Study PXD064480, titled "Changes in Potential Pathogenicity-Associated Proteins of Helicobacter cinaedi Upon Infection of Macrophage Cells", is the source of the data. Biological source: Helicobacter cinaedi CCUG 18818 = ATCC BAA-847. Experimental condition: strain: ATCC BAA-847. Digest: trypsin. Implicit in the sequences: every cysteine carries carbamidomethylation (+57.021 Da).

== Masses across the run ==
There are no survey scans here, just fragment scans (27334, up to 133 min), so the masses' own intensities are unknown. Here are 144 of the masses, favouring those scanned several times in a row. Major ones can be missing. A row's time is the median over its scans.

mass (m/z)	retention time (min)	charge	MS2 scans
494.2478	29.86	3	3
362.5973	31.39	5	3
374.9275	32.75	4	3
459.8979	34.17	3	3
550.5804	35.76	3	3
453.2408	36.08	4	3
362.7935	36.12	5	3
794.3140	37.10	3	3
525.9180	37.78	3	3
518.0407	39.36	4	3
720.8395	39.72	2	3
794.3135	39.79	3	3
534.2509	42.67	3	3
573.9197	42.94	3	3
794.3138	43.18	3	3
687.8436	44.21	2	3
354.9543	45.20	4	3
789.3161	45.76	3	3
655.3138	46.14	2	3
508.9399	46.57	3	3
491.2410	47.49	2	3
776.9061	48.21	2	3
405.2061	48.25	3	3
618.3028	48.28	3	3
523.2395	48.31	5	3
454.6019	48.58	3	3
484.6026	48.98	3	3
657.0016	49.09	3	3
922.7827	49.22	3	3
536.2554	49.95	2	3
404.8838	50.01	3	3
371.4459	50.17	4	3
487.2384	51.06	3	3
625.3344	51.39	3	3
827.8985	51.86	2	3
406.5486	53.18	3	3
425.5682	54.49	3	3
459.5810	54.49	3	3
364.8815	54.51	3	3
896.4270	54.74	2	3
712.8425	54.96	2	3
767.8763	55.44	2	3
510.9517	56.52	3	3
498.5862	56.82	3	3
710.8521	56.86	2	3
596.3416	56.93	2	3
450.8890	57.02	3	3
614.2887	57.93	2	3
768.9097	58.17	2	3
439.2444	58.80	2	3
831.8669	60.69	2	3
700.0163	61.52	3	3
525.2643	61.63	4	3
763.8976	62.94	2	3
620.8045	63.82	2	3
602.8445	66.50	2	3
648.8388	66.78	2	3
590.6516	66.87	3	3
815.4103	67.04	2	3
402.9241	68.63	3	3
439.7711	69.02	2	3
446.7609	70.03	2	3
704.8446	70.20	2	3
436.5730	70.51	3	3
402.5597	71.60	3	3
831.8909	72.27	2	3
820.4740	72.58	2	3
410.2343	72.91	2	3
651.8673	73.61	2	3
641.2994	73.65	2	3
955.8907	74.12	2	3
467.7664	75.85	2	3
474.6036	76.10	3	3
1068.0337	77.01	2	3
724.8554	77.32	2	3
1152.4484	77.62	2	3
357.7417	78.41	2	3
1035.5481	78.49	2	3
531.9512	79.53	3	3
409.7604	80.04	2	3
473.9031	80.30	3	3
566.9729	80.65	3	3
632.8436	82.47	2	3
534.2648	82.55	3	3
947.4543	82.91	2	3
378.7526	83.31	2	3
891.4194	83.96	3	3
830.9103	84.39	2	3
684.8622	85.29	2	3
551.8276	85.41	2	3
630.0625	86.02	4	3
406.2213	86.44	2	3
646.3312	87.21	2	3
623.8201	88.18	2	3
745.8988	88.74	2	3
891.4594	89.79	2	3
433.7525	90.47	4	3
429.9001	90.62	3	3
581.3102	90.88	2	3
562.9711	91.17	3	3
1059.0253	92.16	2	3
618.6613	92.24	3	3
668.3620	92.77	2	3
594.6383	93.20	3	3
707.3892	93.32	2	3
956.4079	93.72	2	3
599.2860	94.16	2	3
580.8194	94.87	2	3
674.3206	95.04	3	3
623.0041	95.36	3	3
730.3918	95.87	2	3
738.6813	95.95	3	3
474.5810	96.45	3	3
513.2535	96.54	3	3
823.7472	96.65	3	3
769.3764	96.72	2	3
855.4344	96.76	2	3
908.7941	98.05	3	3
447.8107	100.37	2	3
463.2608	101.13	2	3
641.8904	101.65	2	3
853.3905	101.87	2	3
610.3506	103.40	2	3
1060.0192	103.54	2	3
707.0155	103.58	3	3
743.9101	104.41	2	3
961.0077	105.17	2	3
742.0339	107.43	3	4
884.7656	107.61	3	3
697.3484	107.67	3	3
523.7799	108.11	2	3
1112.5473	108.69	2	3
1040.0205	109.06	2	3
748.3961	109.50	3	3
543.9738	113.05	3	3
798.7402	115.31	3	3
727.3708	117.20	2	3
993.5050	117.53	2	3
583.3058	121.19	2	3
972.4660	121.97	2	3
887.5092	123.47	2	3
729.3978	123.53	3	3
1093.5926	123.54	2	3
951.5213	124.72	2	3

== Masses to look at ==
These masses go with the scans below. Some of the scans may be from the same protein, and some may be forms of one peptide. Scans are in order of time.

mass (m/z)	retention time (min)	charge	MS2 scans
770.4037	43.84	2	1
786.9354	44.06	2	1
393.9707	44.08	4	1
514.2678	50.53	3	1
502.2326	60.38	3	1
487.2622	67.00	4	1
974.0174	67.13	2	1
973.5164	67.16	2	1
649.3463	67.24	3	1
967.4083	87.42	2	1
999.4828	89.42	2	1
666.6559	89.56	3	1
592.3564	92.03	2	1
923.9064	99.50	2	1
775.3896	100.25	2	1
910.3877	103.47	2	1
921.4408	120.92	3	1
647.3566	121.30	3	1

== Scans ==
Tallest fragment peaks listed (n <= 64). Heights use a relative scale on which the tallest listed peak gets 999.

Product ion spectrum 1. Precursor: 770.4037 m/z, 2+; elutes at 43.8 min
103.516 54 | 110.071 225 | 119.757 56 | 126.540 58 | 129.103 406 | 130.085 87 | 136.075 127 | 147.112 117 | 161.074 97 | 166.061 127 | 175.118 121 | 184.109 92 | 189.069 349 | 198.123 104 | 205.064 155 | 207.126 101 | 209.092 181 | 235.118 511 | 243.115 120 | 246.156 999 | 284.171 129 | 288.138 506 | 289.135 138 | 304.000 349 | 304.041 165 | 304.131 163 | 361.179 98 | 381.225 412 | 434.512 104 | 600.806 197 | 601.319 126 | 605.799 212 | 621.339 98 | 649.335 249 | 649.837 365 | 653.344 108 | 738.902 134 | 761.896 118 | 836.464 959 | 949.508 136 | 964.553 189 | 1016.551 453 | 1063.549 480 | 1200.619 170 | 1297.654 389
Fragment ions:
ion	m/z
y2	246.156
y9	1063.549
y11	1297.654
y11(2+) 13C	649.837
y11(2+)	649.335
imm. H	110.071
y10(2+)	600.806
y10	1200.619
y8	949.508
y1	175.118
parent-NH3(2+)	761.896
y3	361.179
y5	621.339
Rank 1: NKPHNNTLFIDAR [99%]

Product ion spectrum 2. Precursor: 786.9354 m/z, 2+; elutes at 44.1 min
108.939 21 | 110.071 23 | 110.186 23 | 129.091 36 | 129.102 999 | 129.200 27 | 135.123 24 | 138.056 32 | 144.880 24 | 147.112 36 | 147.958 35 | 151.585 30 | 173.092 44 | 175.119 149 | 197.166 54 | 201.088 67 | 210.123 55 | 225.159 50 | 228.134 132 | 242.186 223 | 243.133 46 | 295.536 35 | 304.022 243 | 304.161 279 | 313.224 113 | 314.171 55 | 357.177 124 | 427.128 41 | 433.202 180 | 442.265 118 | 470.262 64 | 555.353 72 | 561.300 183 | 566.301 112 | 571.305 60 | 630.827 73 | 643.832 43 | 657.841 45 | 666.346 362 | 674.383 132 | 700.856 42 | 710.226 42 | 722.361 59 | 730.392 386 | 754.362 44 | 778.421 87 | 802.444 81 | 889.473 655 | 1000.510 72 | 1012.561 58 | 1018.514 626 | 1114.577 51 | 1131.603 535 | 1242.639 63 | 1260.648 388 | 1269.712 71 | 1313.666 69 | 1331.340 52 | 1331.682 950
Fragment ions:
ion	m/z
y11	1331.682
y7	889.473
y8	1018.514
y9	1131.603
y10	1260.648
y12(2+)	730.392
y11(2+)	666.346
y2	304.161
b2	242.186
y4	561.300
y3	433.202
y1	175.119
y5	674.383
b4	442.265
b3	313.224
y9(2+)	566.301
parent-NH3(2+)	778.421
y6	802.444
y10(2+)	630.827
b5	555.353
y8-H2O	1000.510
b11	1269.712
y11-H2O	1313.666
int. AE	201.088
y10-H2O	1242.639
b9	1012.561
int. AEL	314.171
y9-NH3	1114.577
b2-NH3	225.159
int. EL	243.133
y11-NH3(2+)	657.841
int. AE-CO	173.092
Rank 1: LKAELESQIKEER [99%]

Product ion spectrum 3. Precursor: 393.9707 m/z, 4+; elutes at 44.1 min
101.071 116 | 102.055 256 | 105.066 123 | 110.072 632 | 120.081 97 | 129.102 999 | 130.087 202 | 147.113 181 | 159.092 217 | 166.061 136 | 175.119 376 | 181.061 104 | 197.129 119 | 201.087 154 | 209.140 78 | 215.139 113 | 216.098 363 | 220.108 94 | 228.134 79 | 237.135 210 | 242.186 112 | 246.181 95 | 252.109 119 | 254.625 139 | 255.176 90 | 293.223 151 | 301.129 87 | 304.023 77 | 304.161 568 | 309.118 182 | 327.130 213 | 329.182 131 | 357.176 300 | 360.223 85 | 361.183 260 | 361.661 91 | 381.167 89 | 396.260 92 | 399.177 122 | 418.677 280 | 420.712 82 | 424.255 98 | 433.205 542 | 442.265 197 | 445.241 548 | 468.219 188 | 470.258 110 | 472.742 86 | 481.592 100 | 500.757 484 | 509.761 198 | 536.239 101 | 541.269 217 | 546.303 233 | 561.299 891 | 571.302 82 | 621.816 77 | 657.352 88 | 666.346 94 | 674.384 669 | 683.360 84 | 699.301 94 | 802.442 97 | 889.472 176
Same neutral mass as scan 2, in a different charge state and at about the same time. Shared peaks include scan 2's y1, y2, y3, y4, y5, y6, y7 and y11(2+).
Fragment ions:
ion	m/z
y4	561.299
y5	674.384
y2	304.161
y7(2+)	445.241
y3	433.205
y8-H2O(2+)	500.757
y1	175.119
imm. E	102.055
y8(2+)	509.761
b4	442.265
y7	889.472
y5-NH3(2+)	329.182
imm. Q	101.071
b2	242.186
b4-H2O	424.255
y6	802.442
y11(2+)	666.346
y5-NH3	657.352
y10-H2O(2+)	621.816
Rank 1: LKAELESQIKEER [99%]

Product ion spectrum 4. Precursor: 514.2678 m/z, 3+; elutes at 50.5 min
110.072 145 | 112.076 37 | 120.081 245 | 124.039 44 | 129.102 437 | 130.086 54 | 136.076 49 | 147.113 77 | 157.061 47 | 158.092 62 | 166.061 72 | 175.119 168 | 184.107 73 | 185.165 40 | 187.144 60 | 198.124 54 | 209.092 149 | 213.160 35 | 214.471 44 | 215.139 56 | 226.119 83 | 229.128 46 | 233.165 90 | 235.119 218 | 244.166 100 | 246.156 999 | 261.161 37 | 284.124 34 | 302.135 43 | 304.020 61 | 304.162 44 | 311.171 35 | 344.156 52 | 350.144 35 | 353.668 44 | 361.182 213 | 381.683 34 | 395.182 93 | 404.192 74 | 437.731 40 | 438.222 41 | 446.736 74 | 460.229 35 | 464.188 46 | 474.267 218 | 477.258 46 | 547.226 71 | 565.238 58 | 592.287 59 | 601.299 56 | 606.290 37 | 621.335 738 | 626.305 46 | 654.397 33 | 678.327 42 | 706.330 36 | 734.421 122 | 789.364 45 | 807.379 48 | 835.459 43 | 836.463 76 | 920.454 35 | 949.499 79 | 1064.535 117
Relative to scan 1, the neutral mass is about 0.99 Da heavier. Recurring here: that scan's y1, y2, y3, y5 and y8. Shifted by that mass, divided by the ion's charge: scan 1's y9 to 1064.535, y10(2+) to 601.299.
Fragment ions:
ion	m/z
y2	246.156
y5	621.335
imm. F	120.081
int. PH	235.119
y4	474.267
y3	361.182
y1	175.119
imm. H	110.072
y6	734.421
y9	1064.535
b7-H2O(2+)	395.182
int. LF-CO	233.165
b2-NH3	226.119
y8	949.499
b7(2+)	404.192
y1-NH3	158.092
int. TL-CO	187.144
b5	592.287
int. PHN[Deamidated]NT	565.238
y10(2+)	601.299
int. TL	215.139
y3-NH3	344.156
b7	807.379
b4	477.258
y2-NH3	229.128
int. PHN[Deamidated]N	464.188
b7-H2O	789.364
b6(2+)	353.668
y7	835.459
a6	678.327
int. LF	261.161
b6	706.330
b8	920.454
b4-NH3	460.229
y5(2+)	311.171
int. PHN[Deamidated]	350.144
Rank 1: NKPHN[Deamidated]NTLFIDAR [90%]; or NKPHNN[Deamidated]TLFIDAR [5%]
Too few site-determining ions to place the modification firmly.

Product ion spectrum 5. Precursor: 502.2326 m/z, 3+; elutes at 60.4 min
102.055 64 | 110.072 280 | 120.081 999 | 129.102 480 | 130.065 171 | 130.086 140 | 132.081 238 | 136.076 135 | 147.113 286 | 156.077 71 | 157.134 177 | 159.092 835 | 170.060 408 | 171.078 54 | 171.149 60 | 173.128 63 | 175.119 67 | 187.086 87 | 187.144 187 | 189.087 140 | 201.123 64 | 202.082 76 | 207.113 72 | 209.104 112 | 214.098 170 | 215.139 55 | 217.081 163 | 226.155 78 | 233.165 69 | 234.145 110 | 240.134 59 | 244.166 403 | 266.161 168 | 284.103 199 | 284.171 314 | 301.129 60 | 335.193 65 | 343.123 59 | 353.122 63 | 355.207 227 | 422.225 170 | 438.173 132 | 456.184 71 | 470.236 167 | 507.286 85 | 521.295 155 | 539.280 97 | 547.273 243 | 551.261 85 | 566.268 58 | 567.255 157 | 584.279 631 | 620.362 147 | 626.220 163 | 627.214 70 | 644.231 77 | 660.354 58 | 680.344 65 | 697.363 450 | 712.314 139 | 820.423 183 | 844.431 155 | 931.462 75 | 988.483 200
Fragment ions:
ion	m/z
imm. F	120.081
imm. W	159.092
y5	584.279
y1-H2O	129.102
y6	697.363
y2	284.171
y1	147.113
imm. H	110.072
y3	355.207
y9	988.483
b2-NH3	284.103
y2-H2O	266.161
y4	470.236
int. SE	217.081
y5-NH3	567.255
y7	844.431
y1-NH3	130.086
int. SE-CO	189.087
int. NDAH	438.173
int. AH	209.104
b6-NH3	644.231
int. NS	202.082
y8	931.462
imm. E	102.055
b2	301.129
y5-H2O	566.268
Rank 1: WNSEGSFLNDAHK [99%]

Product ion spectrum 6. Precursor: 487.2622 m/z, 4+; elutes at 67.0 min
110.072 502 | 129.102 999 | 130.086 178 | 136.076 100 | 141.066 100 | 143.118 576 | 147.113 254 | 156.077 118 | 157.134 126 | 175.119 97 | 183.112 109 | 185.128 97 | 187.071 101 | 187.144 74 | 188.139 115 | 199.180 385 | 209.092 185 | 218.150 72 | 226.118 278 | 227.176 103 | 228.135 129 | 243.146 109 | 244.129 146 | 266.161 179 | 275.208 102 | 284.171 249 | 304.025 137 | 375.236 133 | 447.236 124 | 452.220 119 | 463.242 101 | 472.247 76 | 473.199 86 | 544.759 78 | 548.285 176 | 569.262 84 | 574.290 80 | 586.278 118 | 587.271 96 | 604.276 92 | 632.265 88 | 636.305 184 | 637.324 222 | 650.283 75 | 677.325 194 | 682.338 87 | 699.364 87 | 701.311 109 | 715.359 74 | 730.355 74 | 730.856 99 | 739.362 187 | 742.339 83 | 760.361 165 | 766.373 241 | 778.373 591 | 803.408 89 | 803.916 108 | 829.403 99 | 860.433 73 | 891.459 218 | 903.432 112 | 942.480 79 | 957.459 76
Fragment ions:
ion	m/z
y1-H2O	129.102
y6	778.373
imm. H	110.072
a2	199.180
y1	147.113
y2	284.171
y7	891.459
y5	677.325
y12(2+)	739.362
y2-H2O	266.161
y1-NH3	130.086
y4	548.285
y6-H2O	760.361
y3	447.236
y13(2+) 13C	803.916
b2	227.176
imm. Y	136.076
y12-NH3(2+)	730.856
y13(2+)	803.408
b6	699.364
b6-NH3	682.338
int. NKDD	473.199
y12-H2O(2+)	730.355
y14(2+)	860.433
Rank 1: ILNKDDIDKITETYHK [99%]

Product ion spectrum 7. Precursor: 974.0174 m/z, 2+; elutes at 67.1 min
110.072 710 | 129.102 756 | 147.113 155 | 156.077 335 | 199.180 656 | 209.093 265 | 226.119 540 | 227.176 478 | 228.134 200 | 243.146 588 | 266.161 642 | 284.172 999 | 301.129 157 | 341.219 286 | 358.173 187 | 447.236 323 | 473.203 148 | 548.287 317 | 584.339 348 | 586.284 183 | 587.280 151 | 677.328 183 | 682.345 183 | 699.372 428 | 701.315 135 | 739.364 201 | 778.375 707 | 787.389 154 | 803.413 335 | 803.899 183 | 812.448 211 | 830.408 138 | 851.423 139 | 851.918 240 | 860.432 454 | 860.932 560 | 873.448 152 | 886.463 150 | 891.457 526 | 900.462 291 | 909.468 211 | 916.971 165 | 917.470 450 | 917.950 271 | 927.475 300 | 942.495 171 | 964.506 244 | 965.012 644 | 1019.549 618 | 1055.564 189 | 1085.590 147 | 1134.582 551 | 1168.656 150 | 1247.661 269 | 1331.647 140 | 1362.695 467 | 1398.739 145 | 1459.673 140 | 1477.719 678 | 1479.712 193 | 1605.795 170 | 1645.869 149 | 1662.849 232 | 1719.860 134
Fragment ions:
ion	m/z
y2	284.172
y1-H2O	129.102
imm. H	110.072
y6	778.375
y12	1477.719
a2	199.180
parent-NH3(2+)	965.012
y2-H2O	266.161
y8	1019.549
int. NK	243.146
y14(2+) 13C	860.932
y9	1134.582
y7	891.457
b2	227.176
y11	1362.695
y14(2+)	860.432
y15(2+) 13C	917.470
b6	699.372
b5	584.339
y13(2+)	803.413
y3	447.236
y4	548.287
b8	927.475
b15(2+)	900.462
b3	341.219
y10	1247.661
parent-H2O(2+)	964.506
y14-NH3(2+)	851.918
b14	1662.849
b7	812.448
b8-H2O	909.468
y12(2+)	739.364
int. LN	228.134
b9	1055.564
int. NKD	358.173
b6-NH3	682.345
y5	677.328
y13	1605.795
y15(2+)	916.971
int. YH	301.129
y1	147.113
y7-H2O	873.448
b10	1168.656
int. NKDD	473.203
b12	1398.739
y14-H2O(2+)	851.423
y14	1719.860
Rank 1: ILNKDDIDKITETYHK via the M+1 peak [99%]

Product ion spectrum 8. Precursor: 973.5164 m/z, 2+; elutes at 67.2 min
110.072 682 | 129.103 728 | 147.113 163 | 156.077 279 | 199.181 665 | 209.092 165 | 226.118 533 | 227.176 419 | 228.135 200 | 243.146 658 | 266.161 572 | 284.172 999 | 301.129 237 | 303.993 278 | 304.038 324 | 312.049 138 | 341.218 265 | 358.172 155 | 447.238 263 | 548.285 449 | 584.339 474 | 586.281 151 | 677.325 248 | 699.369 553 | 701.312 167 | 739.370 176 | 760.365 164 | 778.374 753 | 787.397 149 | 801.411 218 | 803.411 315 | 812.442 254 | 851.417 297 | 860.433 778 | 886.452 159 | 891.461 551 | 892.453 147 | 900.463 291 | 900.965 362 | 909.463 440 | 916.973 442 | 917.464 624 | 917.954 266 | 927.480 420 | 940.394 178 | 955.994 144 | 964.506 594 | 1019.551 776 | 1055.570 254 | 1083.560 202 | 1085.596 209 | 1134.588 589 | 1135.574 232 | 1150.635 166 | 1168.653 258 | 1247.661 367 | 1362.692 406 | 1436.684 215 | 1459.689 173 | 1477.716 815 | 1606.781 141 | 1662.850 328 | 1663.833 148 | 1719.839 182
The same neutral mass as scan 6, at another charge and at about the same time. Shared peaks include scan 6's y3, y4, y5, y6, y7, y12(2+), y13(2+) and y14(2+).
Fragment ions:
ion	m/z
y2	284.172
y12	1477.716
y14(2+)	860.433
y8	1019.551
y6	778.374
y1-H2O	129.103
imm. H	110.072
a2	199.181
int. NK	243.146
parent-H2O(2+)	964.506
y9	1134.588
y2-H2O	266.161
b6	699.369
y7	891.461
b5	584.339
y4	548.285
y15(2+)	916.973
b8-H2O	909.463
b8	927.480
b2	227.176
y11	1362.692
y10	1247.661
b15(2+) 13C	900.965
b14	1662.850
y13(2+)	803.411
y14-H2O(2+)	851.417
b15(2+)	900.463
b3	341.218
y3	447.238
b10	1168.653
b7	812.442
b9	1055.570
y5	677.325
int. YH	301.129
int. LN	228.135
y14	1719.839
y12(2+)	739.370
y12-H2O	1459.689
b10-H2O	1150.635
y6-H2O	760.365
y1	147.113
int. NKD	358.172
Rank 1: ILNKDDIDKITETYHK [99%]

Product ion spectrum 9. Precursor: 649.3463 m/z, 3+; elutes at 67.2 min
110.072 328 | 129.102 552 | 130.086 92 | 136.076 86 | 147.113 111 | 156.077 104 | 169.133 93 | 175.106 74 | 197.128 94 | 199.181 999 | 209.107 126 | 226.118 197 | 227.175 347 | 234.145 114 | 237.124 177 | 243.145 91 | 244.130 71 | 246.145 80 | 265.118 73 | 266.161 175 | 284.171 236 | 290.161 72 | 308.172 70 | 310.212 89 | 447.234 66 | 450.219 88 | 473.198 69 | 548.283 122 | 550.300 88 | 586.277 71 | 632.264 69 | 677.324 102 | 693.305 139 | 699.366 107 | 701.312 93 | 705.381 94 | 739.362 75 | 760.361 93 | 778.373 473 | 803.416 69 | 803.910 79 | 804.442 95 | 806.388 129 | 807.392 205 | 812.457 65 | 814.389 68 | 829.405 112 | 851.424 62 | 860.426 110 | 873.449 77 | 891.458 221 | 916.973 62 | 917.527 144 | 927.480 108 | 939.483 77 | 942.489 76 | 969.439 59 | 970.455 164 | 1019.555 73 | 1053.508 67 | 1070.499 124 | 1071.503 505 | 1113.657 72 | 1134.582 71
The same neutral mass as scan 8, at another charge and at about the same time. Shared peaks include that scan's y6, y7, y8, y9, y12(2+), y13(2+), y14(2+) and y15(2+).
Fragment ions:
ion	m/z
a2	199.181
y1-H2O	129.102
y6	778.373
b2	227.175
imm. H	110.072
y2	284.171
y7	891.458
int. TY-CO	237.124
y2-H2O	266.161
y4	548.283
y1	147.113
y14(2+)	860.426
b8	927.480
b6	699.366
y5	677.324
y6-H2O	760.361
y1-NH3	130.086
int. NK	243.145
imm. Y	136.076
y7-H2O	873.449
y12(2+)	739.362
int. TY	265.118
y8	1019.555
int. KD	244.130
y9	1134.582
int. NKDD	473.198
y13(2+)	803.416
y3	447.234
b7	812.457
y15(2+)	916.973
y14-H2O(2+)	851.424
Rank 1: ILNKDDIDKITETYHK [99%]
Probably co-isolated: LITYLNETDSK (2+), giving y2 234.145, y4 450.219, y6 693.305, y7 806.388, y9 1070.499

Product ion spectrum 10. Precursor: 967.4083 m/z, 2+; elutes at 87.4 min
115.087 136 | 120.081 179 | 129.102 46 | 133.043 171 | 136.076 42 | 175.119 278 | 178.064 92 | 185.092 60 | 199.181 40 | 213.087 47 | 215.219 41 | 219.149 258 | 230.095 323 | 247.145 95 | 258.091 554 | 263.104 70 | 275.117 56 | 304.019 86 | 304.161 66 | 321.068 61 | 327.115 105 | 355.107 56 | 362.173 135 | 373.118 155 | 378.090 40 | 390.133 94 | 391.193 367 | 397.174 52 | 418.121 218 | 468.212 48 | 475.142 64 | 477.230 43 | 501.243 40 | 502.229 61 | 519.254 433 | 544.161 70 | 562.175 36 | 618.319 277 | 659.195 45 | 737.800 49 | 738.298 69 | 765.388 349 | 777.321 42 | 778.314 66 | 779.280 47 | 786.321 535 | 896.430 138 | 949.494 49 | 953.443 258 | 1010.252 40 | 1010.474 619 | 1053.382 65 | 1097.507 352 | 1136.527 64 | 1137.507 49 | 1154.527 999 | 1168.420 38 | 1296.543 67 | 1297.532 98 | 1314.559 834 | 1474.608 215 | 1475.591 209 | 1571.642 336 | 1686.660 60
Fragment ions:
ion	m/z
y11	1154.527
y12	1314.559
y9	1010.474
int. PC	258.091
y14(2+)	786.321
y4	519.254
y3	391.193
y10	1097.507
y6	765.388
y14	1571.642
int. PC-CO	230.095
y1	175.119
y5	618.319
y8	953.443
a2	219.149
int. PCC	418.121
y13	1474.608
imm. F	120.081
imm. C(cam)	133.043
int. DPC	373.118
y7	896.430
b3	362.173
y12-NH3	1297.532
b2	247.145
int. FD	263.104
y13(2+) 13C	738.298
y12-H2O	1296.543
y2	304.161
y11-H2O	1136.527
int. PCCG	475.142
y4-NH3	502.229
int. CC	321.068
y15	1686.660
int. DP-CO	185.092
y11-NH3	1137.507
y13(2+)	737.800
b6	779.280
int. DP	213.087
y8(2+)	477.230
y14-H2O(2+)	777.321
int. CCG	378.090
y4-H2O	501.243
b11	1168.420
int. PCCGS	562.175
Rank 1: VFDPCCGSGGMFVQSER via the M+1 peak [99%]

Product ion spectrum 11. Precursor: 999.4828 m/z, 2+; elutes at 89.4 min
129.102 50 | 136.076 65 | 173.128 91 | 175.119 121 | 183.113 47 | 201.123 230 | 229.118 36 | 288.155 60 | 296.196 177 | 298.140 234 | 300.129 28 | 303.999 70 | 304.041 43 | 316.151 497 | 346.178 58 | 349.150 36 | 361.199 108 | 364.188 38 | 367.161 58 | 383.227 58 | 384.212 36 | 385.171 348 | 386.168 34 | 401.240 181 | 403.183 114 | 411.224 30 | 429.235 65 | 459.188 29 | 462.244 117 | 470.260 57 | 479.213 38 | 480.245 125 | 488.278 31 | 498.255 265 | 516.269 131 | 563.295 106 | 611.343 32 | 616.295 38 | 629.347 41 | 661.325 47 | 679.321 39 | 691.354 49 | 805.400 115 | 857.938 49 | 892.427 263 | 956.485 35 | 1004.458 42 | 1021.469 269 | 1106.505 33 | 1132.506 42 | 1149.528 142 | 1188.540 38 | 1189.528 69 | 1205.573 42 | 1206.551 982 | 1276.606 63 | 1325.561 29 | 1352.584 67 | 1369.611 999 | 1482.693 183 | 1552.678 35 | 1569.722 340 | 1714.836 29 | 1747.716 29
Fragment ions:
ion	m/z
y11	1369.611
y10	1206.551
b3	316.151
y13	1569.722
y8	1021.469
b5-H2O	498.255
y7	892.427
b3-H2O	298.140
b2	201.123
y12	1482.693
a4	401.240
y9	1149.528
b5	516.269
y1	175.119
y3	462.244
y6	805.400
int. SDIS	403.183
y2	361.199
y4	563.295
a2	173.128
y10-NH3	1189.528
y11-NH3	1352.584
imm. Y	136.076
b4	429.235
a3	288.155
int. SIY-H2O	346.178
y5	691.354
b2-H2O	183.113
y9-NH3	1132.506
b6	629.347
int. SIY	364.188
y10-H2O	1188.540
int. YGQ	349.150
int. DI	229.118
b6-H2O	611.343
b4-H2O	411.224
Rank 1: ISDISIYGQESNQTTWR [99%]

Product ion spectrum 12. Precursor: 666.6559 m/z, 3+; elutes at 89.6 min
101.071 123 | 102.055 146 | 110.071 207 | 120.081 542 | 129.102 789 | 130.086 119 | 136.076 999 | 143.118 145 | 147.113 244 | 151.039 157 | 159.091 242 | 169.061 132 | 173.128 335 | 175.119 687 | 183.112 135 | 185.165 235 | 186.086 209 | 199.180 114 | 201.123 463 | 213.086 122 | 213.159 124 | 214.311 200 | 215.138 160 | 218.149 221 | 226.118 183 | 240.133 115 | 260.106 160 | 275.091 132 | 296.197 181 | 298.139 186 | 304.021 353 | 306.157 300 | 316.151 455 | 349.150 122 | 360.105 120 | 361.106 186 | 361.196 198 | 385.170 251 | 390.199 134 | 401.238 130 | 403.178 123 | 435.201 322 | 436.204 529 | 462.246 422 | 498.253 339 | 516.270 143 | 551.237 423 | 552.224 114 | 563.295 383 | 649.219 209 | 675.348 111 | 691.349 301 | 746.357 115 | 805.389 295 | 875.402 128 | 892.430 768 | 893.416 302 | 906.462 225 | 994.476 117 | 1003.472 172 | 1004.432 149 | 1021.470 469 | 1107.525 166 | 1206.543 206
The same neutral mass as scan 11, in a different charge state and at about the same time. The peaks in common include that scan's y2, y3, y4, y5, y6, y7, y8 and y10.
Fragment ions:
ion	m/z
imm. Y	136.076
y7	892.430
y1	175.119
y8	1021.470
b2	201.123
b3	316.151
y3	462.246
y4	563.295
b5-H2O	498.253
a2	173.128
y5	691.349
y6	805.389
imm. W	159.091
int. GQ	186.086
y10	1206.543
y2	361.196
b3-H2O	298.139
y8-H2O	1003.472
y8-NH3	1004.432
imm. E	102.055
b5	516.270
b2-H2O	183.112
y7-NH3	875.402
imm. Q	101.071
int. YGQ	349.150
Rank 1: ISDISIYGQESNQTTWR [99%]

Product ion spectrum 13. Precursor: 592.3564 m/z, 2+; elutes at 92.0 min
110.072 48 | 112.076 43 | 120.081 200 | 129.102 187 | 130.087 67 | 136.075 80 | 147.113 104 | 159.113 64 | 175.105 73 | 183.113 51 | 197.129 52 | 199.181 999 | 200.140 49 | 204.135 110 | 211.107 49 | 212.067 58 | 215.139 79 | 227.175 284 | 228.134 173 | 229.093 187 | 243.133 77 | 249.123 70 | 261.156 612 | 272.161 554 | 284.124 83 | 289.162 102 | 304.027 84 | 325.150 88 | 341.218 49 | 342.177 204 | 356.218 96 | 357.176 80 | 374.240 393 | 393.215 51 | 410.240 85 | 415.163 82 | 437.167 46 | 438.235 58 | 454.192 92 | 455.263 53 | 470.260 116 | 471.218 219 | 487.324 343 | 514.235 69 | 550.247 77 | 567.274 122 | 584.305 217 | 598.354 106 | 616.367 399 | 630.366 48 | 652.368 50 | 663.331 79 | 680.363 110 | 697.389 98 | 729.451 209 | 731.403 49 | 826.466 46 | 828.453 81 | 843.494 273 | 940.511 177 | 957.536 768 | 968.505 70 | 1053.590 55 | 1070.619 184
Fragment ions:
ion	m/z
a2	199.181
y9	957.536
y3	261.156
y6	616.367
y4	374.240
y5	487.324
b2	227.175
y8	843.494
int. NNLE	471.218
y7	729.451
int. LNN	342.177
y1-H2O	129.102
int. NN	229.093
y10	1070.619
y9-NH3	940.511
int. LN	228.134
int. NLEL	470.260
y2	204.135
b6-NH3	680.363
y6-H2O	598.354
y1	147.113
b6	697.389
int. LEL	356.218
int. NLE	357.176
int. LE-CO	215.139
int. LE	243.133
y1-NH3	130.087
b4-NH3	438.235
y10-NH3	1053.590
b4	455.263
b3	341.218
int. LN-CO	200.140
y8-NH3	826.466
Rank 1: ILNNLELIGGK [99%]

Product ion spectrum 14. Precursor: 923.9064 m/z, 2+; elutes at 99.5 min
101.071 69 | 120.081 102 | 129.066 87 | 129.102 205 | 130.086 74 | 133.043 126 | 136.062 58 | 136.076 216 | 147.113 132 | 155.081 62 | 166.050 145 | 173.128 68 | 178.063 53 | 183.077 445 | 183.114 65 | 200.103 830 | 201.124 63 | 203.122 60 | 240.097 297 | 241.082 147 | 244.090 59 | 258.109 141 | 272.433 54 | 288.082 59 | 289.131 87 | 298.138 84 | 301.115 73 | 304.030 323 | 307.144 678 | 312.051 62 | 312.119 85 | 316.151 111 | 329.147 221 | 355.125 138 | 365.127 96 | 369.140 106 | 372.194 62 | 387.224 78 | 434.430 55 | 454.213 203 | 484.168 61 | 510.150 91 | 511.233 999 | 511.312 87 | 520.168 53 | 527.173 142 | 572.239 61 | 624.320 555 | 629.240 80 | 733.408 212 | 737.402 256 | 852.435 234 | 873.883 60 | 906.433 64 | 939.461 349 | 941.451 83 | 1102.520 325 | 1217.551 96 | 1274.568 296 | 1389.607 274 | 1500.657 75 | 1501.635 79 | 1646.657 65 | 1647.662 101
Fragment ions:
ion	m/z
y4	511.233
b2	200.103
y2	307.144
y5	624.320
b2-NH3	183.077
y8	939.461
y9	1102.520
int. QE-H2O	240.097
y11	1274.568
y12	1389.607
y6	737.402
y7	852.435
b3	329.147
imm. Y	136.076
y1-H2O	129.102
y3	454.213
int. QE	258.109
y1	147.113
imm. C(cam)	133.043
int. SDI	316.151
imm. F	120.081
int. GFC	365.127
y10	1217.551
y2-H2O	289.131
b3-NH3	312.119
int. SDI-H2O	298.138
y1-NH3	130.086
int. QN[Deamidated]G	301.115
imm. Q	101.071
b5	572.239
int. N[Deamidated]GD	288.082
Rank 1: AQEQN[Deamidated]GDYSDILGFCK via the M+1 peak [90%]

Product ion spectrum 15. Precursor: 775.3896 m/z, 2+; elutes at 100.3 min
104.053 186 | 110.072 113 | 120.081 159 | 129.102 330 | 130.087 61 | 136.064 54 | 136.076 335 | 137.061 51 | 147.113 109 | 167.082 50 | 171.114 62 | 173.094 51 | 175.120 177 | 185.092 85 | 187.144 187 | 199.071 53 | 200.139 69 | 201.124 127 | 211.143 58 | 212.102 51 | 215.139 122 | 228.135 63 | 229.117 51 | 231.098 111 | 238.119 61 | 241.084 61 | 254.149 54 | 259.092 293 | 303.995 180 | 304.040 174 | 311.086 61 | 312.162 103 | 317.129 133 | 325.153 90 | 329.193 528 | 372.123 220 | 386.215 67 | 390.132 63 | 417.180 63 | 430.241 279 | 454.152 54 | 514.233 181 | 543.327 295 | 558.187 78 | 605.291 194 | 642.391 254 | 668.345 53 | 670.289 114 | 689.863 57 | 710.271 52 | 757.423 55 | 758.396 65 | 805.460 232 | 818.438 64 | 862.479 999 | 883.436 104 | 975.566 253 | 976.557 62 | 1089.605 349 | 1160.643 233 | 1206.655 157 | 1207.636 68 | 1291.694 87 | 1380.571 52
Fragment ions:
ion	m/z
y8	862.479
y3	329.193
y10	1089.605
imm. Y	136.076
y5	543.327
b2	259.092
y4	430.241
y6	642.391
y9	975.566
y11	1160.643
y7	805.460
b3-H2O	372.123
int. LT-CO	187.144
imm. M	104.053
y1	175.120
int. MAN	317.129
int. LT	215.139
b6-H2O	670.289
a2	231.098
y3-NH3	312.162
y12	1291.694
b5-NH3	558.187
int. NL-CO	200.139
int. NL	228.135
b3	390.132
int. LG	171.114
b2-H2O	241.084
Rank 1: EEMANLGYVLTPGR [99%]

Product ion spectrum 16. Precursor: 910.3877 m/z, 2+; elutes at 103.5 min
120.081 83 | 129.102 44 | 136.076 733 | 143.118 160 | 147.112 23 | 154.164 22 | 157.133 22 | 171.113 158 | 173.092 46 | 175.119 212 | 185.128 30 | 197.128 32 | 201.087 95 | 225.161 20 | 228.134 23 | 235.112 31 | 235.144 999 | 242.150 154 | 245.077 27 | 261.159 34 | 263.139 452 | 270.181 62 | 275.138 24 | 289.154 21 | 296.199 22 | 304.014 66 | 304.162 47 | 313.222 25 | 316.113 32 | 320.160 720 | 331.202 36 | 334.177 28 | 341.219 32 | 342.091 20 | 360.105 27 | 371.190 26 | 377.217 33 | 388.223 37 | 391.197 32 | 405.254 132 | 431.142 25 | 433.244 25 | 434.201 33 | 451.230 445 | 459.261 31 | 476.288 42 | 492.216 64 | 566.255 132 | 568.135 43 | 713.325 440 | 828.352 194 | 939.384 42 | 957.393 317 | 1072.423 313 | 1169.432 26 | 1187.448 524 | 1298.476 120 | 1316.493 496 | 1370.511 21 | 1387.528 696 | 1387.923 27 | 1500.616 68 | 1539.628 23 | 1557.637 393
Fragment ions:
ion	m/z
a2	235.144
imm. Y	136.076
b3	320.160
y11	1387.528
y9	1187.448
y10	1316.493
b2	263.139
y3	451.230
y5	713.325
y13	1557.637
y7	957.393
y8	1072.423
y1	175.119
y6	828.352
int. GL-CO	143.118
int. GL	171.113
int. GLA	242.150
y4	566.255
y10-H2O	1298.476
int. AE	201.087
imm. F	120.081
y12	1500.616
int. VGL	270.181
y2	304.162
int. AE-CO	173.092
y7-H2O	939.384
y3-NH3	434.201
int. VGLA	341.219
int. AED	316.113
int. LA	185.128
int. EDD	360.105
int. ED	245.077
int. GLAE	371.190
y9-H2O	1169.432
int. AEDD	431.142
b4	433.244
y13-H2O	1539.628
int. LA-CO	157.133
y11-NH3	1370.511
int. EDD-H2O	342.091
Rank 1: YVGLAEDDEDFDFER [99%]

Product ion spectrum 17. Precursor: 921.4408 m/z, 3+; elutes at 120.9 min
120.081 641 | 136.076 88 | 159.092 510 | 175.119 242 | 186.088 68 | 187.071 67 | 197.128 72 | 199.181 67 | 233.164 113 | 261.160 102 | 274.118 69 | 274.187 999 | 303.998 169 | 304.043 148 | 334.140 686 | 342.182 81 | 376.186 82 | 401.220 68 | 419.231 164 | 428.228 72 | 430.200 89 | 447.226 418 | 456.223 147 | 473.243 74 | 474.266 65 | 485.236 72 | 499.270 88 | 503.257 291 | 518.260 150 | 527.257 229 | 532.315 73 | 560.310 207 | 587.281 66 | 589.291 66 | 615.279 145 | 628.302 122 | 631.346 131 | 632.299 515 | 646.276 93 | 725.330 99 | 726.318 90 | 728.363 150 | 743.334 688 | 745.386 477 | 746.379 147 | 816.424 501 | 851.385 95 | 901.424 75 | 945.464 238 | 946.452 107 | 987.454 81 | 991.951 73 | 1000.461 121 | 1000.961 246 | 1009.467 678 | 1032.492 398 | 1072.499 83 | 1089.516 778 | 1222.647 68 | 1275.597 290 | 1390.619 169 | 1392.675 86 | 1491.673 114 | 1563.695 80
Fragment ions:
ion	m/z
y2	274.187
y10	1089.516
b3	334.140
y18(2+)	1009.467
imm. F	120.081
y5	632.299
imm. W	159.092
y7	816.424
b7	745.386
b4	447.226
y9	1032.492
y4	503.257
y11	1275.597
y18-NH3(2+)	1000.961
y1	175.119
y8	945.464
b5	560.310
y12	1390.619
a4	419.231
b7-NH3	728.363
int. NPPF	456.223
y5-NH3	615.279
b6	631.346
y18-H2O(2+)	1000.461
y13	1491.673
int. FI-CO	233.164
int. FI	261.160
y10-NH3	1072.499
int. DFI	376.186
int. PPF	342.182
y8(2+)	473.243
a5	532.315
int. AN	186.088
b2	187.071
Rank 1: ADFIIANPPFNATDWGSEALENDVR [99%]

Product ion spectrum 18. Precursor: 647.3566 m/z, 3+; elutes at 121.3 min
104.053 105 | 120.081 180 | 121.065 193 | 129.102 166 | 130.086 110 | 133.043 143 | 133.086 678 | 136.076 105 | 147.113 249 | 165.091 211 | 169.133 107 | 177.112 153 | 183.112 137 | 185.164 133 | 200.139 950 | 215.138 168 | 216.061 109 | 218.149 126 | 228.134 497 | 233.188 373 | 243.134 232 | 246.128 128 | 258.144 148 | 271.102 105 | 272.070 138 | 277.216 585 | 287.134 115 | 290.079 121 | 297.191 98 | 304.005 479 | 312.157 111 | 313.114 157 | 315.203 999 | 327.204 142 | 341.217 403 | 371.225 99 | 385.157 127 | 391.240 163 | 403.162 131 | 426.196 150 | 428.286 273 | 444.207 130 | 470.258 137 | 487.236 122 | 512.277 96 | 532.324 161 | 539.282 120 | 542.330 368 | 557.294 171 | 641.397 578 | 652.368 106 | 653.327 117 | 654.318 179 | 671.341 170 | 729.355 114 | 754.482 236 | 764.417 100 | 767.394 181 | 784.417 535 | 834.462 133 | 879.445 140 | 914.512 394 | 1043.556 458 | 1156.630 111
Fragment ions:
ion	m/z
y3	315.203
a2	200.139
y6	641.397
b7	784.417
b2	228.134
y9	1043.556
b3	341.217
y8	914.512
y5	542.330
y4	428.286
y1	147.113
y7	754.482
int. IE	243.134
b7-NH3	767.394
b5	557.294
b6	671.341
int. IE-CO	215.138
y1-H2O	129.102
imm. C(cam)	133.043
int. IVN	327.204
int. EC-H2O	272.070
b4	470.258
int. IEC	403.162
int. IESN	444.207
int. IEC-H2O	385.157
y2	218.149
int. CIVN	487.236
int. EC	290.079
b5-H2O	539.282
b6-H2O	653.327
y10	1156.630
y1-NH3	130.086
y3-H2O	297.191
Rank 1: NLIESNLIECIVNLPAK [99%]

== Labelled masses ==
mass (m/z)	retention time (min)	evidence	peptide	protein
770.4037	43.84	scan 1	NKPHNNTLFIDAR	site-specific DNA-methyltransferase (adenine-specific) (A0AAI8MQF9)
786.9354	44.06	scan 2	LKAELESQIKEER	site-specific DNA-methyltransferase (adenine-specific) (A0AAI8MQF9)
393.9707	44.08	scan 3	LKAELESQIKEER	site-specific DNA-methyltransferase (adenine-specific) (A0AAI8MQF9)
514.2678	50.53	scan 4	NKPHN[Deamidated]NTLFIDAR (site uncertain)	site-specific DNA-methyltransferase (adenine-specific) (A0AAI8MQF9)
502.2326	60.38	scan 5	WNSEGSFLNDAHK	site-specific DNA-methyltransferase (adenine-specific) (A0AAI8MQF9)
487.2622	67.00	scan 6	ILNKDDIDKITETYHK	site-specific DNA-methyltransferase (adenine-specific) (A0AAI8MQF9)
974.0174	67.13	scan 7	ILNKDDIDKITETYHK via the M+1 peak	site-specific DNA-methyltransferase (adenine-specific) (A0AAI8MQF9)
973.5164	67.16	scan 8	ILNKDDIDKITETYHK	site-specific DNA-methyltransferase (adenine-specific) (A0AAI8MQF9)
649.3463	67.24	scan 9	ILNKDDIDKITETYHK	site-specific DNA-methyltransferase (adenine-specific) (A0AAI8MQF9)
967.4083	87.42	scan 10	VFDPCCGSGGMFVQSER via the M+1 peak	site-specific DNA-methyltransferase (adenine-specific) (A0AAI8MQF9)
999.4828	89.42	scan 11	ISDISIYGQESNQTTWR	site-specific DNA-methyltransferase (adenine-specific) (A0AAI8MQF9)
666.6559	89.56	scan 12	ISDISIYGQESNQTTWR	site-specific DNA-methyltransferase (adenine-specific) (A0AAI8MQF9)
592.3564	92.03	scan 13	ILNNLELIGGK	site-specific DNA-methyltransferase (adenine-specific) (A0AAI8MQF9)
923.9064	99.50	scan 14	AQEQN[Deamidated]GDYSDILGFCK via the M+1 peak	site-specific DNA-methyltransferase (adenine-specific) (A0AAI8MQF9)
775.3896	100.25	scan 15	EEMANLGYVLTPGR	site-specific DNA-methyltransferase (adenine-specific) (A0AAI8MQF9)
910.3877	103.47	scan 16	YVGLAEDDEDFDFER	site-specific DNA-methyltransferase (adenine-specific) (A0AAI8MQF9)
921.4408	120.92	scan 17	ADFIIANPPFNATDWGSEALENDVR	site-specific DNA-methyltransferase (adenine-specific) (A0AAI8MQF9)
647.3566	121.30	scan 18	NLIESNLIECIVNLPAK	site-specific DNA-methyltransferase (adenine-specific) (A0AAI8MQF9)

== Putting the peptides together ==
- Scans 1, 2, 3, 4, 5, 6, 7, 8, 9, 10, 11, 12, 13, 14, 15, 16, 17 and 18: 12 peptides of site-specific DNA-methyltransferase (adenine-specific) (HCBAA847_2281, A0AAI8MQF9). These scans cover residues 193-209, 218-234, 252-264, 268-292, 343-359, 376-388, 400-415, 419-434, 439-467, 472-484 and 490-500 of its 500 residues.